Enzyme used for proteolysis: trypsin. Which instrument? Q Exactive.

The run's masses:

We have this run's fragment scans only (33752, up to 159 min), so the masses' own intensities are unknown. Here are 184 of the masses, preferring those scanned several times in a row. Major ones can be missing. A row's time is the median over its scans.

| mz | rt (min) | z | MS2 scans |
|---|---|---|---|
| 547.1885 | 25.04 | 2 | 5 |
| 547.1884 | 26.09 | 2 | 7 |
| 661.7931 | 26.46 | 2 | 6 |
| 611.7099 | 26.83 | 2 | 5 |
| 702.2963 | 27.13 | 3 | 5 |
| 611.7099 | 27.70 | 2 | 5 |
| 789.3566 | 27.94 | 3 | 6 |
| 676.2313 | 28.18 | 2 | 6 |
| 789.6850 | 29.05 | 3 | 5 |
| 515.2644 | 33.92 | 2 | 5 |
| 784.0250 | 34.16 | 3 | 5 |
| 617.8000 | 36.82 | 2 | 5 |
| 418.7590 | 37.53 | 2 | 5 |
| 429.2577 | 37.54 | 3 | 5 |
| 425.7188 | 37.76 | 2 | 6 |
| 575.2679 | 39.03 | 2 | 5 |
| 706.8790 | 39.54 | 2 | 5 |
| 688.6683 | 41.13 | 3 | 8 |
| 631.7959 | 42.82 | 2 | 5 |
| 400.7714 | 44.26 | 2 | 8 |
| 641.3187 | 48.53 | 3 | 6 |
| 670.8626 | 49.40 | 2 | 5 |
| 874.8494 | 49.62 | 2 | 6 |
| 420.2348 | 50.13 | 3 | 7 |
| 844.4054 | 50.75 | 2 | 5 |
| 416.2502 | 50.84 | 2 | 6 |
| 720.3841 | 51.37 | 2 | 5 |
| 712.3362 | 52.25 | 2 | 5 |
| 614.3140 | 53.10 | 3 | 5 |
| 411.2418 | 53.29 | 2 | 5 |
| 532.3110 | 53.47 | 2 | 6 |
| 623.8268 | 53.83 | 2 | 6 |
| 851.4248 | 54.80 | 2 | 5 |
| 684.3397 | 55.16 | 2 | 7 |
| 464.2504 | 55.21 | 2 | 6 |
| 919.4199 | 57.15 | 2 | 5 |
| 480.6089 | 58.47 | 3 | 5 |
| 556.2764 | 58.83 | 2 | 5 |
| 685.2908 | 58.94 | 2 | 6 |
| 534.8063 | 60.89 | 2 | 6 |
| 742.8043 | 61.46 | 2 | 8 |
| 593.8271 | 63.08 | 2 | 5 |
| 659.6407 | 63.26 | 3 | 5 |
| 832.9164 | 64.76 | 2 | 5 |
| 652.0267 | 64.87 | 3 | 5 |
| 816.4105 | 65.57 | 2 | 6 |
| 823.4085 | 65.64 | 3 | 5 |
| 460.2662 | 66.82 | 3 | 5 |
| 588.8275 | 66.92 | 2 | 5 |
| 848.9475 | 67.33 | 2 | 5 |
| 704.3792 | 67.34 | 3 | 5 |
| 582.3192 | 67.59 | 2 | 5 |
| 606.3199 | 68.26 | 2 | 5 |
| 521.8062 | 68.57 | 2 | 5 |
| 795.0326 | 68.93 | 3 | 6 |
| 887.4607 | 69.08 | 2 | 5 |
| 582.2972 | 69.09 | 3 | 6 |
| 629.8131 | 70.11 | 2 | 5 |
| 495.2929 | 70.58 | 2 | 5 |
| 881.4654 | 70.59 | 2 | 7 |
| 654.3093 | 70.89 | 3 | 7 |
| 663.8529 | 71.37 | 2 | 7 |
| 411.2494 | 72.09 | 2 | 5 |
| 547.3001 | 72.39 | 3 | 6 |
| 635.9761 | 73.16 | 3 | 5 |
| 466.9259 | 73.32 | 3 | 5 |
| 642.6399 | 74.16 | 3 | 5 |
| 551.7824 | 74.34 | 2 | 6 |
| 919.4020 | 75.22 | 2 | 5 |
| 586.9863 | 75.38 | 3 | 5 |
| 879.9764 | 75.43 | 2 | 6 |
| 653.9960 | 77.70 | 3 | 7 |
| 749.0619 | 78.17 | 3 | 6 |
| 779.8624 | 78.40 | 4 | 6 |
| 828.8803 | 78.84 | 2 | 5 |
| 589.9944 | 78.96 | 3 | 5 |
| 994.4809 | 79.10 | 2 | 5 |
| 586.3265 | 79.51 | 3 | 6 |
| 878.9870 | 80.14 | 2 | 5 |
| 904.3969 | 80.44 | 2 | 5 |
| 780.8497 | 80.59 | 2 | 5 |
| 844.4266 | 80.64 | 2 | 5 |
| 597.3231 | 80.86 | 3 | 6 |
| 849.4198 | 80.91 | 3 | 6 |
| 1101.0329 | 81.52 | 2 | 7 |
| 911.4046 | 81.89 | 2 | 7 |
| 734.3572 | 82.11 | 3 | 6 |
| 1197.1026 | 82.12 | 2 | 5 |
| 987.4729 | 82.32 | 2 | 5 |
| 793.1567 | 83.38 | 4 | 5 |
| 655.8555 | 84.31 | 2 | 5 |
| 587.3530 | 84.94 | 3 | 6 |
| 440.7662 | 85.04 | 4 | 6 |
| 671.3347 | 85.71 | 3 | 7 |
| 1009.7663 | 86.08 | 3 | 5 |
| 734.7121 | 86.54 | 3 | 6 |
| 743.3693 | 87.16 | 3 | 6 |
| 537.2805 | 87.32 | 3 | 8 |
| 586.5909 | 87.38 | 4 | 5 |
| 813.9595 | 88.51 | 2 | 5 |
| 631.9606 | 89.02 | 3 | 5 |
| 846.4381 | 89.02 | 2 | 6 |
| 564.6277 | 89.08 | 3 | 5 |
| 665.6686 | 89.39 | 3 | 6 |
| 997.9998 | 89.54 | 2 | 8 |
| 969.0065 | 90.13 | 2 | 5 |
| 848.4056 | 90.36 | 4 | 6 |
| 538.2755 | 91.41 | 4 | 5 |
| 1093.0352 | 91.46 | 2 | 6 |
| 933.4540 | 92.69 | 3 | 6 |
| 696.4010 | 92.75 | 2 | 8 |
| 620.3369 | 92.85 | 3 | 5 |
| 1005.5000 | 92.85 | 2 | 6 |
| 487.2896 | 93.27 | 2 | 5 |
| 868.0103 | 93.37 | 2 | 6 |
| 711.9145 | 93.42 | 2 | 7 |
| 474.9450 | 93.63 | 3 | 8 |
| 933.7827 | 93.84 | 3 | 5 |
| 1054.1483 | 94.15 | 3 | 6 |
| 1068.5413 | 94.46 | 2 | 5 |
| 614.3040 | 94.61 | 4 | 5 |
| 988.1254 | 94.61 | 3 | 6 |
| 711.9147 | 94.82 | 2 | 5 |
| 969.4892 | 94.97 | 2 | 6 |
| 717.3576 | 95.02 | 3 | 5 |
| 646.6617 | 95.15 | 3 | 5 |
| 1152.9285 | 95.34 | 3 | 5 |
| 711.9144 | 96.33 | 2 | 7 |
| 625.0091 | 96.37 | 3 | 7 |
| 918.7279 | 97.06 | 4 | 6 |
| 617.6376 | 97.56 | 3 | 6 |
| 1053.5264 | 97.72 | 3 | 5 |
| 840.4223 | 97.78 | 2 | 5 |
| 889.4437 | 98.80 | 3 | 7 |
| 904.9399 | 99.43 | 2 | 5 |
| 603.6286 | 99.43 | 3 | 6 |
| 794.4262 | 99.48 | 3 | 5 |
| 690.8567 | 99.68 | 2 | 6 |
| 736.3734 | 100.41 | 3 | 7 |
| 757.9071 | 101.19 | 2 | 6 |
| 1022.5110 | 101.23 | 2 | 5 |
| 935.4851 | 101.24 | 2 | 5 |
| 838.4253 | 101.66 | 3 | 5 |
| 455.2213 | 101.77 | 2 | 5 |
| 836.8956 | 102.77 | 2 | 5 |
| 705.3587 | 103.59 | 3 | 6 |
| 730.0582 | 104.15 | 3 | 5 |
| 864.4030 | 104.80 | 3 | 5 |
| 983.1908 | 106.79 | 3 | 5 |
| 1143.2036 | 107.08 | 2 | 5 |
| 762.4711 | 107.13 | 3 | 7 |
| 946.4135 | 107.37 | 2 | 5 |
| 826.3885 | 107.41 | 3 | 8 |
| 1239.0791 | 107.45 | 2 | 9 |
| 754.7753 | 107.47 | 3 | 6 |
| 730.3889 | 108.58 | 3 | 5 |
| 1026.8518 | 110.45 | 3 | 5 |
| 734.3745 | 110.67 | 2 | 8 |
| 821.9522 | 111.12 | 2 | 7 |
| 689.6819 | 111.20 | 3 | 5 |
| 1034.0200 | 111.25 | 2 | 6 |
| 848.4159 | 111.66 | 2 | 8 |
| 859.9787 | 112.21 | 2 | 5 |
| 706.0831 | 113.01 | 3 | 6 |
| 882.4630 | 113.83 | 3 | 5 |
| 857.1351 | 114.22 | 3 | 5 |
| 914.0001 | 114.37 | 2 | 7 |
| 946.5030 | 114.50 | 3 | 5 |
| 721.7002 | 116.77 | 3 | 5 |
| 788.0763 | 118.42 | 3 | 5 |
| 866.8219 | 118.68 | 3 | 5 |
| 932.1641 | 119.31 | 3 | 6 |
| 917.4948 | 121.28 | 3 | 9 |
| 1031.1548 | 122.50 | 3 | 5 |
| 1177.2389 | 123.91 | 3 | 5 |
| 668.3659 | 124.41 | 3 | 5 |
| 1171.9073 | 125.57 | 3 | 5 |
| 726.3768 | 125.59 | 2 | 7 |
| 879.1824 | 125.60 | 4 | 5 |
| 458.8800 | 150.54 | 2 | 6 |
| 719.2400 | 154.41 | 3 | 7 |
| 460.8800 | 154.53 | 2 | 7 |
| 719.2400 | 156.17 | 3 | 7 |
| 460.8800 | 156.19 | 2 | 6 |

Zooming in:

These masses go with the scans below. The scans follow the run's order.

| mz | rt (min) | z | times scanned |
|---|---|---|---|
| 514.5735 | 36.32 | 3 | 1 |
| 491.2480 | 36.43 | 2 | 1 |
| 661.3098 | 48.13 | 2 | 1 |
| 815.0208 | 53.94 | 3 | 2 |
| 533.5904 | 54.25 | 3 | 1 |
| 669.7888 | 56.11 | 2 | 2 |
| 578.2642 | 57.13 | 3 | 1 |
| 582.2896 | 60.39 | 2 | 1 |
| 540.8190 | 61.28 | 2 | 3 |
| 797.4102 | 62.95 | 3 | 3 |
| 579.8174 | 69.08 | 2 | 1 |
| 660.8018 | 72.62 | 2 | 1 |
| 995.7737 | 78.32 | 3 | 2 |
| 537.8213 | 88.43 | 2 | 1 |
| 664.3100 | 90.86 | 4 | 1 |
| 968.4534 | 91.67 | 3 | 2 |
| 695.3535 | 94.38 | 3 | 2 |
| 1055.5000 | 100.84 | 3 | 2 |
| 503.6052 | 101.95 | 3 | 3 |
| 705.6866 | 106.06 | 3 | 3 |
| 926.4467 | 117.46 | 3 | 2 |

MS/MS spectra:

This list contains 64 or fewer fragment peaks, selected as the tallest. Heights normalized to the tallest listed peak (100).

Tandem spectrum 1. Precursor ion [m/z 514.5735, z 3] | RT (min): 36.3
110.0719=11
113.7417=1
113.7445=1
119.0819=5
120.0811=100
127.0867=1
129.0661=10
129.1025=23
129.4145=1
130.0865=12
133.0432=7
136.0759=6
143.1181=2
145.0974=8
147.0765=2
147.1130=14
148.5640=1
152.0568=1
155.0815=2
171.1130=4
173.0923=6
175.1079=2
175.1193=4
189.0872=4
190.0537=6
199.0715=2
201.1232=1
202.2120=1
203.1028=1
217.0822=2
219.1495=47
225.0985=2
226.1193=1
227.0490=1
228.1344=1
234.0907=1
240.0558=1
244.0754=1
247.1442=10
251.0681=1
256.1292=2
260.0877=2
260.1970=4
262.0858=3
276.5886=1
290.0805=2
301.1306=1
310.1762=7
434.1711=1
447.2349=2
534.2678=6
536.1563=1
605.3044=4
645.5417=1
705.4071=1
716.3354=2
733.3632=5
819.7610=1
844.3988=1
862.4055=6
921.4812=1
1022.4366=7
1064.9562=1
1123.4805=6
Matched peaks: immonium F = 120.0811; a2 = 219.1495; y1-H2O = 129.1025; y1 = 147.1130; y1-NH3 = 130.0865; immonium H = 110.0719; b2 = 247.1442; internal AT-CO = 145.0974; y8 = 1022.4366; immonium C(cam) = 133.0432; y2 = 310.1762; y4 = 534.2678; immonium Y = 136.0759; y9 = 1123.4805; internal AT = 173.0923; y7 = 862.4055; y6 = 733.3632; y5 = 605.3044; internal VA = 171.1130; internal TC(+57.02) = 262.0858; internal VA-CO = 143.1181; internal SH = 225.0985; y3 = 447.2349; internal AT-H2O = 155.0815; y2-NH3++ = 147.0765; y6-NH3 = 716.3354; internal TT-CO = 175.1079; internal C(+57.02)E = 290.0805; internal TC(+57.02)-CO = 234.0907; internal ATTC(+57.02) = 434.1711; internal TT = 203.1028; internal TC(+57.02)-H2O = 244.0754; y7-H2O = 844.3988; internal HY = 301.1306
Potential peptides:
#1 FVATTC(+57.02)EQASHYK	99%

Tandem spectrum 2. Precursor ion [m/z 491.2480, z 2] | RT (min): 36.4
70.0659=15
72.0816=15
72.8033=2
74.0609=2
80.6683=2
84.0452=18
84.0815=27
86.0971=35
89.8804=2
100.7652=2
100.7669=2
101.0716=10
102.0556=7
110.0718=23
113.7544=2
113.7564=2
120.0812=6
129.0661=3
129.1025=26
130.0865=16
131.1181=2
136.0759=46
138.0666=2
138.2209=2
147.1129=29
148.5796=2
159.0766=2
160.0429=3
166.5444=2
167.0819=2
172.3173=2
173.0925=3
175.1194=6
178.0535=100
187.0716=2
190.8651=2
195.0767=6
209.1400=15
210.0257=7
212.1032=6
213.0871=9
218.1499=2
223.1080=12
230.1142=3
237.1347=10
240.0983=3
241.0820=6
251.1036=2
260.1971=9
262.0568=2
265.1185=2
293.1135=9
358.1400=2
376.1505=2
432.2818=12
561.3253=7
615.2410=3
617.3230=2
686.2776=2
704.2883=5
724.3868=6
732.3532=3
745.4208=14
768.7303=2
Matched peaks: immonium Y = 136.0759; immonium L/I = 86.0971; y1 = 147.1129; immonium K-NH3 = 84.0815; y1-H2O = 129.1025; immonium E-H2O = 84.0452; y1-NH3 = 130.0865; y4 = 432.2818; a1 = 101.0716; y2 = 260.1971; y5 = 561.3253; immonium E = 102.0556; y6 = 724.3868; b2-NH3 = 241.0820; b6-H2O = 704.2883; b2-H2O = 240.0983; a2 = 230.1142; immonium T = 74.0609
Potential peptides:
#1 QEYETALK	99%

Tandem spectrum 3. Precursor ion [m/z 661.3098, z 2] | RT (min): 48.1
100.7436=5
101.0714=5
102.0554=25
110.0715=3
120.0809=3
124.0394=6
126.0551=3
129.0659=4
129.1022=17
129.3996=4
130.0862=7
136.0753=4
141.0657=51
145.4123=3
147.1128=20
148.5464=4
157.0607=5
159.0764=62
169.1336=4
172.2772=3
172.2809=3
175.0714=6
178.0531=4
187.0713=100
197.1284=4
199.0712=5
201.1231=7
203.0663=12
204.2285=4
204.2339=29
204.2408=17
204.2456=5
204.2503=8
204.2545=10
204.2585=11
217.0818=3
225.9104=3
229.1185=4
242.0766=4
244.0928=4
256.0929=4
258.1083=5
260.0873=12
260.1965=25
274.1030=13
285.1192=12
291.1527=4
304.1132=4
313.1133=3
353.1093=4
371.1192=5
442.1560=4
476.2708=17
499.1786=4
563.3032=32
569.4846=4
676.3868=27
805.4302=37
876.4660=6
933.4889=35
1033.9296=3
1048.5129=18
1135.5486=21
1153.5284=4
Matched peaks: b2 = 187.0713; a2 = 159.0764; y7 = 805.4302; y9 = 933.4889; y5 = 563.3032; y6 = 676.3868; immonium E = 102.0554; y2 = 260.1965; y11 = 1135.5486; y1 = 147.1128; y10 = 1048.5129; y1-H2O = 129.1022; y4 = 476.2708; b3 = 274.1030; internal SDG = 260.0873; internal SD = 203.0663; y1-NH3 = 130.0862; internal LS = 201.1231; y8 = 876.4660; internal SS = 175.0714; internal ES-H2O = 199.0712; internal SS-H2O = 157.0607; internal GAE = 258.1083; internal GA-CO = 101.0714; b4-H2O = 371.1192; internal GA = 129.0659; internal SSE = 304.1132; b3-H2O = 256.0929; internal SDG-H2O = 242.0766; internal DGA = 244.0928; b6-H2O = 499.1786; internal ES = 217.0818
Potential peptides:
#1 GESDGAELSSELK	99%

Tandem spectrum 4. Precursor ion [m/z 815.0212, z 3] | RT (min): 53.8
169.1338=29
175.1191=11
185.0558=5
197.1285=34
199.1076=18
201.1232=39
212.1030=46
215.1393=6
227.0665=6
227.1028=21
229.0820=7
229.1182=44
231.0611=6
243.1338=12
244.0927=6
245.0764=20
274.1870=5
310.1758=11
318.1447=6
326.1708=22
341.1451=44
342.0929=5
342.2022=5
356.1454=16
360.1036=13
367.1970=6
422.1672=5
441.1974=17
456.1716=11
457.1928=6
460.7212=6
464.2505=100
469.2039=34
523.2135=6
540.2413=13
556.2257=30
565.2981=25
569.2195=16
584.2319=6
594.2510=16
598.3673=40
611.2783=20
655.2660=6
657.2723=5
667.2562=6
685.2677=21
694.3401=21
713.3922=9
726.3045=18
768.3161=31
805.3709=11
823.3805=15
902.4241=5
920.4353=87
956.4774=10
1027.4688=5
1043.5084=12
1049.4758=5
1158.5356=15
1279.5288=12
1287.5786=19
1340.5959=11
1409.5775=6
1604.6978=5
Matched peaks: y4 = 464.2505; y8 = 920.4353; internal PNE = 341.1451; internal PNEQ = 469.2039; b7 = 768.3161; internal PVEDD = 556.2257; y5 = 565.2981; internal PVE = 326.1708; y6 = 694.3401; internal PVEDDE = 685.2677; internal PNEQAA = 611.2783; internal PVED = 441.1974; internal EPE = 356.1454; b5 = 569.2195; y7 = 823.3805; internal EDD = 360.1036; internal PNEQA = 540.2413; internal DPNE = 456.1716; y7-H2O = 805.3709; y2 = 310.1758; b2 = 229.0820; y3 = 367.1970; internal PGY = 318.1447; y8++ = 460.7212; internal PEET = 457.1928; y9 = 1049.4758; internal EDD-H2O = 342.0929; y8-H2O = 902.4241; y14 = 1604.6978; b4-H2O = 422.1672
Potential peptides:
#1 (+42.01)-ADPNEQAAPVEDDEPEETPGYK	99%

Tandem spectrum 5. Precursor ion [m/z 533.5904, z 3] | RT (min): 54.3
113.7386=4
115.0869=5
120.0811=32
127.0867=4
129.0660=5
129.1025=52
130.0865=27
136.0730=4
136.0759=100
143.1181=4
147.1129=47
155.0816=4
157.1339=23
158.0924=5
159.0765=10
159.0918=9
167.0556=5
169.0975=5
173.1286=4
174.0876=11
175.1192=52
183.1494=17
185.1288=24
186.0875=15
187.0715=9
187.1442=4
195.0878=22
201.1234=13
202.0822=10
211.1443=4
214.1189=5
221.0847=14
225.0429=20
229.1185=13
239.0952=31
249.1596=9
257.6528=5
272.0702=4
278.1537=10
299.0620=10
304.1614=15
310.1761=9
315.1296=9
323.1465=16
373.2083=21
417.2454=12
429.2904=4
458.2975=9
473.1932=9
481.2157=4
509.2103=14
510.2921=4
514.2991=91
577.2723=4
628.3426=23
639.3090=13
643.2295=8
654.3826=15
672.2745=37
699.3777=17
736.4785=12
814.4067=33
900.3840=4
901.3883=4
Matched peaks: immonium Y = 136.0759; y4 = 514.2991; y1 = 175.1192; b6 = 672.2745; y7 = 814.4067; y5 = 628.3426; b2 = 195.0878; internal PL-CO = 183.1494; y6 = 699.3777; b3 = 323.1465; internal QG = 186.0875; y2 = 304.1614; b5 = 509.2103; internal LD = 229.1185; internal LD-CO = 201.1234; y3 = 417.2454; internal GE-CO = 159.0765; internal GE = 187.0715; internal QGE = 315.1296; y1-NH3 = 158.0924; y4++ = 257.6528; internal PL = 211.1443; a5 = 481.2157; b8 isotope = 901.3883; b8 = 900.3840
Potential peptides:
#1 GHQGEYLDANPLER	99%

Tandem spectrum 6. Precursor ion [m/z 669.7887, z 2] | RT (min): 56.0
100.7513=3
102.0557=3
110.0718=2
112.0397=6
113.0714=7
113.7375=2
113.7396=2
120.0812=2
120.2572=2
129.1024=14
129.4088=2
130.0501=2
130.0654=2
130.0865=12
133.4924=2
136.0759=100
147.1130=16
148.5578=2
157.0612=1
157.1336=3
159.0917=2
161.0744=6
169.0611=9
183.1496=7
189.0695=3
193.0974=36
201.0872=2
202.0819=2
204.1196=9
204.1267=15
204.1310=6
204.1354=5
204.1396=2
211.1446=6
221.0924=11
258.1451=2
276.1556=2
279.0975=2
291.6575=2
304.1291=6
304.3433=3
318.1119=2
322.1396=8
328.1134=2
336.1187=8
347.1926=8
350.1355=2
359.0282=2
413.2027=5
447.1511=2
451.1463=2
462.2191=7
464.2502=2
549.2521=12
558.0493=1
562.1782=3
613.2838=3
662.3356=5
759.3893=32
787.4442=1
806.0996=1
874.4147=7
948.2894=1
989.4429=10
Matched peaks: immonium Y = 136.0759; internal GY-CO = 193.0974; y7 = 759.3893; y1 = 147.1130; y1-H2O = 129.1024; y1-NH3 = 130.0865; y5 = 549.2521; internal GY = 221.0924; y9 = 989.4429; b2-H2O = 169.0611; y3 = 347.1926; internal GYD = 336.1187; a3 = 322.1396; internal PI-CO = 183.1496; y4 = 462.2191; y8 = 874.4147; internal PI = 211.1446; internal DPIS = 413.2027; y6 = 662.3356; a1 = 102.0557; b5-H2O = 562.1782; internal PISDAE = 613.2838; internal DDP = 328.1134; y2 = 276.1556; internal GYDD = 451.1463; b4-H2O = 447.1511; internal AE = 201.0872; internal YD = 279.0975; y2-H2O = 258.1451; b3 = 350.1355; b1 = 130.0501
Potential peptides:
#1 (+42.01)-SGYDDPISDAEK	99%

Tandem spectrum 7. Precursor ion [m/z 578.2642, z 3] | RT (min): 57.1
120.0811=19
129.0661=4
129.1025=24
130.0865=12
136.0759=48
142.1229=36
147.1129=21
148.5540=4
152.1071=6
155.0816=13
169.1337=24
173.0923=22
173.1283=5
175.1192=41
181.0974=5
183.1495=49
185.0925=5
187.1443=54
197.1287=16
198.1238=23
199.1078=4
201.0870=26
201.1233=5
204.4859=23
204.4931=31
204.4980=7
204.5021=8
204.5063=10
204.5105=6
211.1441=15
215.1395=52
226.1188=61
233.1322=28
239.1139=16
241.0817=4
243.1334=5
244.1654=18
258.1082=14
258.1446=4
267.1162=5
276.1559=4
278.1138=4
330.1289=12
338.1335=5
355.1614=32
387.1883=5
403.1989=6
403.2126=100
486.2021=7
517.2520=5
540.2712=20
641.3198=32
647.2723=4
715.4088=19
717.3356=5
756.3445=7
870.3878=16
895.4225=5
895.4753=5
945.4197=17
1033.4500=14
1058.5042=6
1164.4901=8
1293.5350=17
Matched peaks: y3 = 403.2126; a2 = 187.1443; b2 = 215.1395; immonium Y = 136.0759; y1 = 175.1192; internal PQE = 355.1614; y5 = 641.3198; y4 = 540.2712; y10 = 1293.5350; b2-H2O = 197.1287; y7 = 870.3878; y8 = 1033.4500; y9 = 1164.4901; y6 = 756.3445; internal PQEM = 486.2021; y10++ = 647.2723
Potential peptides:
#1 ITPQEMYNDTHPMR	99%

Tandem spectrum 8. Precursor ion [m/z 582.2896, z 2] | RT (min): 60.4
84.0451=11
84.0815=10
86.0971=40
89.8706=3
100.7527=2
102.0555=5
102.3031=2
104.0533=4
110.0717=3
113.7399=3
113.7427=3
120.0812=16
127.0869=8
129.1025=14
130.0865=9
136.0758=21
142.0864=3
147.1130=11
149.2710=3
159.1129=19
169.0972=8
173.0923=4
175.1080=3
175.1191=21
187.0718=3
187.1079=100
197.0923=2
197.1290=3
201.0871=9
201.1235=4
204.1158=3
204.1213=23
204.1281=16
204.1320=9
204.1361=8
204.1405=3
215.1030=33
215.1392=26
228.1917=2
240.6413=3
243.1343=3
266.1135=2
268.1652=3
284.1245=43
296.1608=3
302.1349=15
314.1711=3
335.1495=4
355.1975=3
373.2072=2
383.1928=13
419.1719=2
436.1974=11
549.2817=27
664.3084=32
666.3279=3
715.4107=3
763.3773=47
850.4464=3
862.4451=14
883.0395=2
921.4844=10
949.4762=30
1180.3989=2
Matched peaks: a2 = 187.1079; y6 = 763.3773; b3-H2O = 284.1245; immonium L/I = 86.0971; b2 = 215.1030; y5 = 664.3084; y8 = 949.4762; y4 = 549.2817; internal LT = 215.1392; y1 = 175.1191; b3 = 302.1349; y7 = 862.4451; b4-H2O = 383.1928; y3 = 436.1974; y2 = 335.1495; internal LT-H2O = 197.1290; internal VVD = 314.1711; y3-NH3 = 419.1719; b2-H2O = 197.0923
Potential peptides:
#1 DVSVVDLTC(+57.02)R	99%

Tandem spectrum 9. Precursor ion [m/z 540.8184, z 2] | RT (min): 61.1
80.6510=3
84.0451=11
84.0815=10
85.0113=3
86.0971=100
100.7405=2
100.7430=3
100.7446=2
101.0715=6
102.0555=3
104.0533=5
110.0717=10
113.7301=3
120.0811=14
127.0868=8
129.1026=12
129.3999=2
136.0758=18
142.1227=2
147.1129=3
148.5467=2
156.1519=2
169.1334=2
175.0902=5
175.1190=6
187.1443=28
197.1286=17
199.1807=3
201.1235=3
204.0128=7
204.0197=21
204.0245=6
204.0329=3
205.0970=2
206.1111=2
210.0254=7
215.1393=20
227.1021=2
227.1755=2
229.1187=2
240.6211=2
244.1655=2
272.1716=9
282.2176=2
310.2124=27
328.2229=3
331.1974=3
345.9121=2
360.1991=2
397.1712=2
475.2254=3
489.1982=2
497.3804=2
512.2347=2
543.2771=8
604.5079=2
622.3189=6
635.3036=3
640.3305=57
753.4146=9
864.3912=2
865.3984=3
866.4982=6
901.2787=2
Matched peaks: immonium L/I = 86.0971; y6 = 640.3305; a2 = 187.1443; b3-H2O = 310.2124; b2 = 215.1393; b2-H2O = 197.1286; y1-H2O = 129.1026; immonium K-NH3 = 84.0815; y7 = 753.4146; y5 = 543.2771; y6-H2O = 622.3189; y8 = 866.4982; y1 = 147.1129; internal LL-CO = 199.1807; y3 = 331.1974; b3 = 328.2229; internal PPDS = 397.1712; y2 = 244.1655; internal LL = 227.1755
Potential peptides:
#1 LTLLPPDSPK	99%

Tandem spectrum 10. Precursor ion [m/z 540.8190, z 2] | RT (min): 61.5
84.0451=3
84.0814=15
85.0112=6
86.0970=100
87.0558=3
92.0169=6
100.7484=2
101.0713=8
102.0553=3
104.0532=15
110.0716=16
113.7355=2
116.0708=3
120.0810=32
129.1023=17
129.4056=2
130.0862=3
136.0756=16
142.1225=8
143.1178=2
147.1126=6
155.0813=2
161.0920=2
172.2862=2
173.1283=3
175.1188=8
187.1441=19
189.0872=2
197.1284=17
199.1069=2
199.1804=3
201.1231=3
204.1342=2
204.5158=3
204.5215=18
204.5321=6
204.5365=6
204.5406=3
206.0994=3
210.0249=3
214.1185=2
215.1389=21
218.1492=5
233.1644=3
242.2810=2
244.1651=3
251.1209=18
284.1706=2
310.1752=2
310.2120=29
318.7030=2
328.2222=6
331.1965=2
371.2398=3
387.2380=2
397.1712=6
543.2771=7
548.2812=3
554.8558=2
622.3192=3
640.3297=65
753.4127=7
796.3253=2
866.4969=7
The same precursor as scan 9 and at about the same time. Recurring here: that scan's b3, y1, y2, y3, y5, y6, y7 and y8.
Matched peaks: immonium L/I = 86.0970; y6 = 640.3297; b3-H2O = 310.2120; b2 = 215.1389; a2 = 187.1441; b2-H2O = 197.1284; y1-H2O = 129.1023; immonium K-NH3 = 84.0814; y5 = 543.2771; y7 = 753.4127; y8 = 866.4969; internal PPDS = 397.1712; y1 = 147.1126; b3 = 328.2222; y6-H2O = 622.3192; y2 = 244.1651; y1-NH3 = 130.0862; y3 = 331.1965
Potential peptides:
#1 LTLLPPDSPK	99%

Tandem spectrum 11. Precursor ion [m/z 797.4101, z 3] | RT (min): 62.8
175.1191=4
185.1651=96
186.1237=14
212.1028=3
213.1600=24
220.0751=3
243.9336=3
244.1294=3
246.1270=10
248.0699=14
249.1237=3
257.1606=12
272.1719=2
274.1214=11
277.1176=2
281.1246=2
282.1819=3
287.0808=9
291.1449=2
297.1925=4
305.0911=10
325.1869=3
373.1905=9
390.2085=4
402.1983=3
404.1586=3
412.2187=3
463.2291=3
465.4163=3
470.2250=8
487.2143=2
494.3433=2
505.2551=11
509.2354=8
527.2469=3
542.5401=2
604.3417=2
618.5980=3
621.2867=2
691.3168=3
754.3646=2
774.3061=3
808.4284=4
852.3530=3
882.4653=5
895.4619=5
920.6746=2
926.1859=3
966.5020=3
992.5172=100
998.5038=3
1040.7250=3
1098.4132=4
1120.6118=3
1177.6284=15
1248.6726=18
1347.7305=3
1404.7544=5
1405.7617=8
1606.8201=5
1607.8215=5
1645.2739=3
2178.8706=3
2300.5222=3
Matched peaks: y9 = 992.5172; a2 = 185.1651; b2 = 213.1600; y12 = 1248.6726; y11 = 1177.6284; internal GK = 186.1237; internal C(+57.02)S = 248.0699; internal AGK = 257.1606; internal IC(+57.02) = 274.1214; internal IC(+57.02)-CO = 246.1270; internal C(+57.02)SG = 305.0911; b3 = 373.1905; internal C(+57.02)SG-H2O = 287.0808; y14 isotope = 1405.7617; internal PGLSD = 470.2250; y16 isotope = 1607.8215; y14 = 1404.7544; y8 = 895.4619; y16 = 1606.8201; y1 = 175.1191; y3 = 390.2085; y7 = 808.4284; internal GPGL = 325.1869; internal PGLSDG = 527.2469; y10 = 1120.6118; y13 = 1347.7305; internal C(+57.02)S-CO = 220.0751; internal FT = 249.1237; internal GPG = 212.1028; y5 = 604.3417
Potential peptides:
#1 VIC(+57.02)SGPGLSDGVAGKPSGFTINTR	99%

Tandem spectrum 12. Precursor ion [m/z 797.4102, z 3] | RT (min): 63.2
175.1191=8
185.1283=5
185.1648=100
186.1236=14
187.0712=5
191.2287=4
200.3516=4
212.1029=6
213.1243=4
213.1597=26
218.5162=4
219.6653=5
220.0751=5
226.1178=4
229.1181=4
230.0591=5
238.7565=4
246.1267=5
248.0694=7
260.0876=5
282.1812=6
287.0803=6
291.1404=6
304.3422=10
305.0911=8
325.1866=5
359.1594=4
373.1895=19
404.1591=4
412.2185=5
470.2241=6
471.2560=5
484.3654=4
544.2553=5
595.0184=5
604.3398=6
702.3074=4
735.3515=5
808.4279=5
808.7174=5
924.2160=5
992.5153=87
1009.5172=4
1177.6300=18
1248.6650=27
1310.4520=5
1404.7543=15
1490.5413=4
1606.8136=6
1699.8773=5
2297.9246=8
The same precursor as scan 11 and at about the same time. The peaks in common include scan 11's y1, y5, y7, y9, y11, y12, y14 and y16.
Matched peaks: a2 = 185.1648; y9 = 992.5153; y12 = 1248.6650; b2 = 213.1597; b3 = 373.1895; y11 = 1177.6300; y14 = 1404.7543; internal GK = 186.1236; internal C(+57.02)SG = 305.0911; y1 = 175.1191; internal C(+57.02)S = 248.0694; internal PGLSD = 470.2241; y5 = 604.3398; internal C(+57.02)SG-H2O = 287.0803; internal GPG = 212.1029; y16 = 1606.8136; internal GPGL = 325.1866; internal SDG = 260.0876; internal C(+57.02)S-CO = 220.0751; internal C(+57.02)S-H2O = 230.0591; y7 = 808.4279; y21++ = 1009.5172
Potential peptides:
#1 VIC(+57.02)SGPGLSDGVAGKPSGFTINTR	90%

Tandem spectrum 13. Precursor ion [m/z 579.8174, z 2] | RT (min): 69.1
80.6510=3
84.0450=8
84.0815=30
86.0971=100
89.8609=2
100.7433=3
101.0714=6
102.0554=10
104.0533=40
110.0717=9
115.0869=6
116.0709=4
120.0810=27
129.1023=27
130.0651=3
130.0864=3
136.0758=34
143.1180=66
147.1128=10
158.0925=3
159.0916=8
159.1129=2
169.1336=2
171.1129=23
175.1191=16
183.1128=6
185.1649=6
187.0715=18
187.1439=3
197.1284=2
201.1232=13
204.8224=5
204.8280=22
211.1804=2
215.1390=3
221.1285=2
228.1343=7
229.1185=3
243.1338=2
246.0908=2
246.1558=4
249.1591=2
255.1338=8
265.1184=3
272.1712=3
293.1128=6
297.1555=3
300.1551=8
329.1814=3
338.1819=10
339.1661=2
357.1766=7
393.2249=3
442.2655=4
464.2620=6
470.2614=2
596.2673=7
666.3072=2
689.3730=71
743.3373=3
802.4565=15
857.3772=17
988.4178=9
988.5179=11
Matched peaks: immonium L/I = 86.0971; y6 = 689.3730; a2 = 143.1180; immonium F = 120.0810; b2 = 171.1129; internal GE = 187.0715; y1 = 175.1191; y7 = 802.4565; y9 = 988.5179; immonium E = 102.0554; internal LGE = 300.1551; immonium E-H2O = 84.0450; b3 = 228.1343; b4 = 357.1766; immonium Q = 101.0714; y4 = 464.2620; y2 = 246.1558; a5 = 442.2655; y3 = 393.2249; internal EL-CO = 215.1390; internal PQA = 297.1555; a4 = 329.1814; y1-NH3 = 158.0925; b4-H2O = 339.1661; b5 = 470.2614; internal EL = 243.1338
Potential peptides:
#1 GLGELPQAFAR	99%

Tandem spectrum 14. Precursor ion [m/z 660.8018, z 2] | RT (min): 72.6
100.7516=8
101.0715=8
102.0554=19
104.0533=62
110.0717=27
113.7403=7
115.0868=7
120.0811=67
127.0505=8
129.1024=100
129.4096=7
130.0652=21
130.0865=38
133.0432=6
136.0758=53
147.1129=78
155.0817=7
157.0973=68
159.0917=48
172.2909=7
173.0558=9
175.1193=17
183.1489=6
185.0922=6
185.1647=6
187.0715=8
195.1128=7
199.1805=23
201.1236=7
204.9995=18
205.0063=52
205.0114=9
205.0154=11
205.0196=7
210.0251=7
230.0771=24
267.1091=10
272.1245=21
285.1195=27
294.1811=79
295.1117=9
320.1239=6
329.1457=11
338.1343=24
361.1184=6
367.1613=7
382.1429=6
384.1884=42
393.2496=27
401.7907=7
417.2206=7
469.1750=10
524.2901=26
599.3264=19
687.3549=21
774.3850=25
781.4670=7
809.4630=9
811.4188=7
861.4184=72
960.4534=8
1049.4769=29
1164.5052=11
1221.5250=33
Matched peaks: a2 = 129.1024; y2 = 294.1811; y1 = 147.1129; y7 = 861.4184; b2 = 157.0973; immonium F = 120.0811; immonium M = 104.0533; immonium Y = 136.0758; y1-NH3 = 130.0865; y11 = 1221.5250; y9 = 1049.4769; y3 = 393.2496; y4 = 524.2901; y6 = 774.3850; internal GDG = 230.0771; internal SSY = 338.1343; y5 = 687.3549; b3 = 272.1245; y10 = 1164.5052; b4 = 329.1457; internal MSSY = 469.1750; internal GD = 173.0558; internal YM = 295.1117; internal SSY-H2O = 320.1239; internal SYM = 382.1429; internal GDGM = 361.1184
Potential peptides:
#1 VGDGMSSYMVFK	99%

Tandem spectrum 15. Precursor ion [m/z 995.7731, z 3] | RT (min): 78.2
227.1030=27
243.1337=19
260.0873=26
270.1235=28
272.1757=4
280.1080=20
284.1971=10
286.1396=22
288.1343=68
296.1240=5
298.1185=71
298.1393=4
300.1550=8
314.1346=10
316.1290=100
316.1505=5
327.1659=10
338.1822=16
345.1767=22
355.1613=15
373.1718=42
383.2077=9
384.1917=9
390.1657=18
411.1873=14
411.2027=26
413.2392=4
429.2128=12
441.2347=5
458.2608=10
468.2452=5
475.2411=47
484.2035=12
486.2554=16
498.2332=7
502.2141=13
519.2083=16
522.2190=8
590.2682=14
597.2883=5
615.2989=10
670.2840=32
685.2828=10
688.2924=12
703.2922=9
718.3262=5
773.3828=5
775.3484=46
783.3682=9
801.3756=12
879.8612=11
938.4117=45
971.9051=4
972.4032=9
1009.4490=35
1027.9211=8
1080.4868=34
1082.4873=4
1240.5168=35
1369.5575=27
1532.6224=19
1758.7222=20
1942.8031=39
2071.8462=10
Matched peaks: b2 = 316.1290; b2-H2O = 298.1185; a2 = 288.1343; y3 = 475.2411; y6 = 775.3484; y7 = 938.4117; internal ISDG = 373.1718; y16 = 1942.8031; y10 = 1240.5168; y8 = 1009.4490; y9 = 1080.4868; b6-H2O = 670.2840; internal EP = 227.1030; y11 = 1369.5575; internal SDG = 260.0873; b3-H2O = 411.2027; internal DGL = 286.1396; y14 = 1758.7222; internal IE = 243.1337; y12 = 1532.6224; internal PEY = 390.1657; y2 = 338.1822; internal PEYE = 519.2083; internal EPSP = 411.1873; y4 = 590.2682; b7 = 801.3756; b3 = 429.2128; b6 = 688.2924; y14++ = 879.8612; y11++ = 685.2828; internal GLI = 284.1971; y17 = 2071.8462; internal EPS = 314.1346; y16++ isotope = 972.4032; internal PSPEYE = 703.2922; b7-H2O = 783.3682; y17-NH3++ = 1027.9211; b4-H2O = 498.2332; y5 = 718.3262; internal EPS-H2O = 296.1240; internal ISD = 316.1505; a7 = 773.3828; internal ISD-H2O = 298.1393; y16++ = 971.9051; internal GLIE = 413.2392
Potential peptides:
#1 EWISDGLIEPSPEYEC(+57.02)AAYGQDHYR	99%

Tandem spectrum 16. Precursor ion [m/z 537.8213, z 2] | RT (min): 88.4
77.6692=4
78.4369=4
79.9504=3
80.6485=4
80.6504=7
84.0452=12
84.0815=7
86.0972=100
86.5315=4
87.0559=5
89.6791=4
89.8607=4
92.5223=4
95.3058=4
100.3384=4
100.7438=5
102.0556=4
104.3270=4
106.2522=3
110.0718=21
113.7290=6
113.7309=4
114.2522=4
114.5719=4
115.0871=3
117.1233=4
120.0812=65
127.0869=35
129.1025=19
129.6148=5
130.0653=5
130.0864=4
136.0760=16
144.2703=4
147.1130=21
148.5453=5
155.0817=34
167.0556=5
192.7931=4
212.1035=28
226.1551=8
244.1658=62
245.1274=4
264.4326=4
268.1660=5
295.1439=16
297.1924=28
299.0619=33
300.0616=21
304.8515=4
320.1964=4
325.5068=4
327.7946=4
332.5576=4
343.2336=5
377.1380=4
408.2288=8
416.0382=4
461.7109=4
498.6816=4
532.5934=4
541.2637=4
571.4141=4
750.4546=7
Matched peaks: immonium L/I = 86.0972; immonium F = 120.0812; y2 = 244.1658; a2 = 127.0869; b2 = 155.0817; b3 = 212.1035; y1 = 147.1130; y1-H2O = 129.1025; internal FF = 295.1439; internal LFF = 408.2288; y2-H2O = 226.1551; y6 = 750.4546; immonium K-NH3 = 84.0815; y3 = 343.2336; internal PGL = 268.1660; y1-NH3 = 130.0864
Potential peptides:
#1 GPGLFFIVPK	80%

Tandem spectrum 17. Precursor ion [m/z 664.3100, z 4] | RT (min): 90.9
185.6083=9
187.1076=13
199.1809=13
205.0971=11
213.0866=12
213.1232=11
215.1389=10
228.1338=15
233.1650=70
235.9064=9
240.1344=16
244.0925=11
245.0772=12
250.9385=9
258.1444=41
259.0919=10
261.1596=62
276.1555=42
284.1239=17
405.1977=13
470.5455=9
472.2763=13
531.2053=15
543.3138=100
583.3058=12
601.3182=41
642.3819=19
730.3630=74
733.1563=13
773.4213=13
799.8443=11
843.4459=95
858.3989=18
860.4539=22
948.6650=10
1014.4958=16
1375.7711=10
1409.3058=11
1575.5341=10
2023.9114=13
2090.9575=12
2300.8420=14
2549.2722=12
Matched peaks: b7 = 843.4459; b6 = 730.3630; y2 = 276.1555; y2-H2O = 258.1444; b5 = 601.3182; y3 = 405.1977; b4 = 472.2763; b5-H2O = 583.3058; b2-NH3 = 213.1232
Potential peptides:
#1 KTELEELLNDQMERFDEEEEK	90%

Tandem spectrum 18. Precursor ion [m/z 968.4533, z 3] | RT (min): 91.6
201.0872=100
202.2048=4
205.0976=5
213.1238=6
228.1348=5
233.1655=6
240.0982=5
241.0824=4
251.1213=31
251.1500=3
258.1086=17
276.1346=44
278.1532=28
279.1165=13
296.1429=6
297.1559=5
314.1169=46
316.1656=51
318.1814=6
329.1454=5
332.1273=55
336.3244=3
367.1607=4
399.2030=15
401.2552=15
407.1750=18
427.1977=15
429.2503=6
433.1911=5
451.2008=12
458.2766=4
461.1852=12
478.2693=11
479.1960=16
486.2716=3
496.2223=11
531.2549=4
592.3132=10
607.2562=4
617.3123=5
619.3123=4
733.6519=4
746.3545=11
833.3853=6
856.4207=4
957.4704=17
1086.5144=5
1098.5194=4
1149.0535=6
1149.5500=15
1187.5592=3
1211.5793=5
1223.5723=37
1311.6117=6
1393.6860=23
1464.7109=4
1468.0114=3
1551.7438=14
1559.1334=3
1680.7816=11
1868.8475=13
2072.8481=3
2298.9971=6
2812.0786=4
Matched peaks: b2 = 201.0872; b3 = 332.1273; internal PAF = 316.1656; b3-H2O = 314.1169; internal FQ = 276.1346; b11 = 1223.5723; internal MF-CO = 251.1213; y2 = 278.1532; y12 = 1393.6860; internal MFQ = 407.1750; y8 = 957.4704; b4 = 479.1960; y21++ isotope = 1149.5500; y14 = 1551.7438; y17 = 1868.8475; internal MF = 279.1165; b4-H2O = 461.1852; a4 = 451.2008; b16 = 1680.7816; y4 = 478.2693; y5 = 592.3132; internal FLG = 318.1814; internal PAFL = 429.2503; y21++ = 1149.0535; internal PAFLGM = 617.3123; y9 = 1086.5144; internal QPA = 297.1559; y13 = 1464.7109; b5 = 607.2562; y7 = 856.4207; internal PAFLG = 486.2716; internal IH = 251.1500
Potential peptides:
#1 EAMFQPAFLGMESAGIHETTYNSIMK	99%

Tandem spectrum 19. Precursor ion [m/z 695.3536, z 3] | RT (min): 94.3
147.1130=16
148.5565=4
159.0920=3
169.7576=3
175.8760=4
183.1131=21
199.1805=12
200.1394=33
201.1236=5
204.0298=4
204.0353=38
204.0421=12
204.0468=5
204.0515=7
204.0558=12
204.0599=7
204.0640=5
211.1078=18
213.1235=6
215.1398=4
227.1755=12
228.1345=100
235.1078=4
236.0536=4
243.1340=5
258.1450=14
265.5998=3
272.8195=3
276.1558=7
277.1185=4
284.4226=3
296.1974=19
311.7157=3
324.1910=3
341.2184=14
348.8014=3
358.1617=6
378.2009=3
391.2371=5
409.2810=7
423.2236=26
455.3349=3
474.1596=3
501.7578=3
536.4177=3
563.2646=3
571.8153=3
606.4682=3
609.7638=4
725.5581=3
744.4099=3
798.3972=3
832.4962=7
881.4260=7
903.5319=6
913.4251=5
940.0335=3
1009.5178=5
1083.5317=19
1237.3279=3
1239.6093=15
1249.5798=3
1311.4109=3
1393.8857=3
Matched peaks: b2 = 228.1345; a2 = 200.1394; y3 = 423.2236; internal TV-H2O = 183.1131; b2-NH3 = 211.1078; y1 = 147.1130; y10 = 1239.6093; b3 = 341.2184; y2-H2O = 258.1450; internal IL = 227.1755; internal IL-CO = 199.1805; y7 = 881.4260; y2 = 276.1558; internal LED = 358.1617; internal LE = 243.1340; y8 = 1009.5178; internal TV = 201.1236; internal LE-CO = 215.1398; internal FE = 277.1185; b3-NH3 = 324.1910
Potential peptides:
#1 INILEDFTEKEETVFEK	99%

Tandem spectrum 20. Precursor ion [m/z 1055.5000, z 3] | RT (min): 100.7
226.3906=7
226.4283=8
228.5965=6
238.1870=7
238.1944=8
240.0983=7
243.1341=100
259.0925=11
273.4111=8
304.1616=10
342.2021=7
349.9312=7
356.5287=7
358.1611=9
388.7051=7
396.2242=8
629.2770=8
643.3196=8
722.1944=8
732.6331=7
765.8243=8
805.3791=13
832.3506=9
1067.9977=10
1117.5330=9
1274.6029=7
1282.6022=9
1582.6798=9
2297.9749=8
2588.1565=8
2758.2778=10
Matched peaks: b2 = 243.1341; y6 = 805.3791; internal EE = 259.0925; y2 = 304.1616; y19++ = 1067.9977; y20++ = 1117.5330; y23++ = 1282.6022; internal EVE = 358.1611; b3 = 342.2021
Potential peptides:
#1 IEVEEQMAVVEAELSMEGIVGDRSEEER with an M+1 precursor	90%

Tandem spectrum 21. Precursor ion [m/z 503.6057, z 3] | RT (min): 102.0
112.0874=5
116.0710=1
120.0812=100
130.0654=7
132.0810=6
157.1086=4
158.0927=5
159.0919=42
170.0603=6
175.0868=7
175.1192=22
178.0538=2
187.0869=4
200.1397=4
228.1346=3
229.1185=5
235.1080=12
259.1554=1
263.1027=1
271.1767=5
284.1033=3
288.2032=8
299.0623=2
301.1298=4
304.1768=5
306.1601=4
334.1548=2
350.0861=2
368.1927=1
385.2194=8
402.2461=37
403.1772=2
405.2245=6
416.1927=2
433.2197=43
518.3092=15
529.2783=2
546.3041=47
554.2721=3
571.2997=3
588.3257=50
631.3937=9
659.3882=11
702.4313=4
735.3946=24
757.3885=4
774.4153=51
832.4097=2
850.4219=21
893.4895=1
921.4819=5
Matched peaks: immonium F = 120.0812; b6 = 774.4153; y4 = 588.3257; b4 = 546.3041; b3 = 433.2197; immonium W = 159.0919; y3 = 402.2461; y5 = 735.3946; y1 = 175.1192; y6 = 850.4219; a4 = 518.3092; internal DF-CO = 235.1080; b5 = 659.3882; a5 = 631.3937; y2 = 288.2032; y3-NH3 = 385.2194; a3 = 405.2245; b7 = 921.4819; y1-NH3 = 158.0927; b2 = 304.1768; internal LD = 229.1185; y2-NH3 = 271.1767; immonium R-NH3 = 112.0874; internal WN = 301.1298; internal FW-CO = 306.1601; internal NL-CO = 200.1397; b6-NH3 = 757.3885; y1-H2O = 157.1086; y4-NH3 = 571.2997; internal NL = 228.1346; y6-H2O = 832.4097; internal FW = 334.1548; b3-NH3 = 416.1927; b4-NH3 = 529.2783; a7 = 893.4895; internal DF = 263.1027
Potential peptides:
#1 RFELLDFWNLR	99%

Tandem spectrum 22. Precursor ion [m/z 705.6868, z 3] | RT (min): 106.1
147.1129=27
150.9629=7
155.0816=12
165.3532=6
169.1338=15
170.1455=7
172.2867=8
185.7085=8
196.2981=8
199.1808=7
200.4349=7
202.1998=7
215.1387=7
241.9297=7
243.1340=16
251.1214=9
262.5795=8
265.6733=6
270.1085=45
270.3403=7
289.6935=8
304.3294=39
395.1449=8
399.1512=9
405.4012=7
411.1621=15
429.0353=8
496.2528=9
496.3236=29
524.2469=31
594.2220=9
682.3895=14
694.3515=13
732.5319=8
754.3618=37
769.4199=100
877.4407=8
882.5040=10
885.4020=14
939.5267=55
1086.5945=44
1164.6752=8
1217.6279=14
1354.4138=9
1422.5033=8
Matched peaks: y7 = 769.4199; y9 = 939.5267; internal PGD = 270.1085; y10 = 1086.5945; y4 = 496.3236; y1 = 147.1129; internal SAN(+0.98)H = 411.1621; y6 = 682.3895; y11 = 1217.6279; y8 = 882.5040; internal PGDE = 399.1512
Potential peptides:
#1 SGPGDELLEMFGISAN(+0.98)HIVK	90%

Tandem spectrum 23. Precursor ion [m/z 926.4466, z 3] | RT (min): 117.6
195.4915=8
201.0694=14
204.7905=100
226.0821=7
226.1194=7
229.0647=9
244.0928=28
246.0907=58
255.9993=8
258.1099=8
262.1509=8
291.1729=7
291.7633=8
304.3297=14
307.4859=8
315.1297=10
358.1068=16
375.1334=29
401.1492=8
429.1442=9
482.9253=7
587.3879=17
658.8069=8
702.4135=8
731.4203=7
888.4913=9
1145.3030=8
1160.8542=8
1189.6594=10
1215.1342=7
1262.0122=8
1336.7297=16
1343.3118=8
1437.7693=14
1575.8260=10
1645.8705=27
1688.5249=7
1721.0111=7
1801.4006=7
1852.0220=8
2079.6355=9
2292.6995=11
Matched peaks: b2 = 246.0907; b3 = 375.1334; y14 = 1645.8705; y5 = 587.3879; y11 = 1336.7297; b3-NH3 = 358.1068; y12 = 1437.7693; y10 = 1189.6594; internal NEA = 315.1297; b2-NH3 = 229.0647; y7 = 888.4913; b4-NH3 = 429.1442; y6 = 702.4135; y2 = 262.1509; internal EAG = 258.1099
Potential peptides:
#1 MNEAGESDQAVAHTFTSIWDVLLSR	90%

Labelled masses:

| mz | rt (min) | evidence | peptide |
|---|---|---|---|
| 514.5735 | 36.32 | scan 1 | FVATTC(+57.02)EQASHYK |
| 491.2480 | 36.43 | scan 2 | QEYETALK |
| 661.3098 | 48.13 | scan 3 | GESDGAELSSELK |
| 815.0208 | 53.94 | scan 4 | (+42.01)-ADPNEQAAPVEDDEPEETPGYK |
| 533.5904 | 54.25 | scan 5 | GHQGEYLDANPLER |
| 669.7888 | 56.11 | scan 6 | (+42.01)-SGYDDPISDAEK |
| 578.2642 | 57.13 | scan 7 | ITPQEMYNDTHPMR |
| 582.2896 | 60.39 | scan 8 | DVSVVDLTC(+57.02)R |
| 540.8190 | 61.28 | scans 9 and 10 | LTLLPPDSPK |
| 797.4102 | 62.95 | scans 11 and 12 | VIC(+57.02)SGPGLSDGVAGKPSGFTINTR |
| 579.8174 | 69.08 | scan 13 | GLGELPQAFAR |
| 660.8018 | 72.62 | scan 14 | VGDGMSSYMVFK |
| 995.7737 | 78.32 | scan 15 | EWISDGLIEPSPEYEC(+57.02)AAYGQDHYR |
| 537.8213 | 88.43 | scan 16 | GPGLFFIVPK (uncertain) |
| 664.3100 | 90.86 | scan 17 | KTELEELLNDQMERFDEEEEK |
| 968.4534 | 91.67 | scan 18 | EAMFQPAFLGMESAGIHETTYNSIMK |
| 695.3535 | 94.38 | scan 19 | INILEDFTEKEETVFEK |
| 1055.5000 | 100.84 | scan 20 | IEVEEQMAVVEAELSMEGIVGDRSEEER with an M+1 precursor |
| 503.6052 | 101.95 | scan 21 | RFELLDFWNLR |
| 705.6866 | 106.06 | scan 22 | SGPGDELLEMFGISAN(+0.98)HIVK |
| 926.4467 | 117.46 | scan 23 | MNEAGESDQAVAHTFTSIWDVLLSR |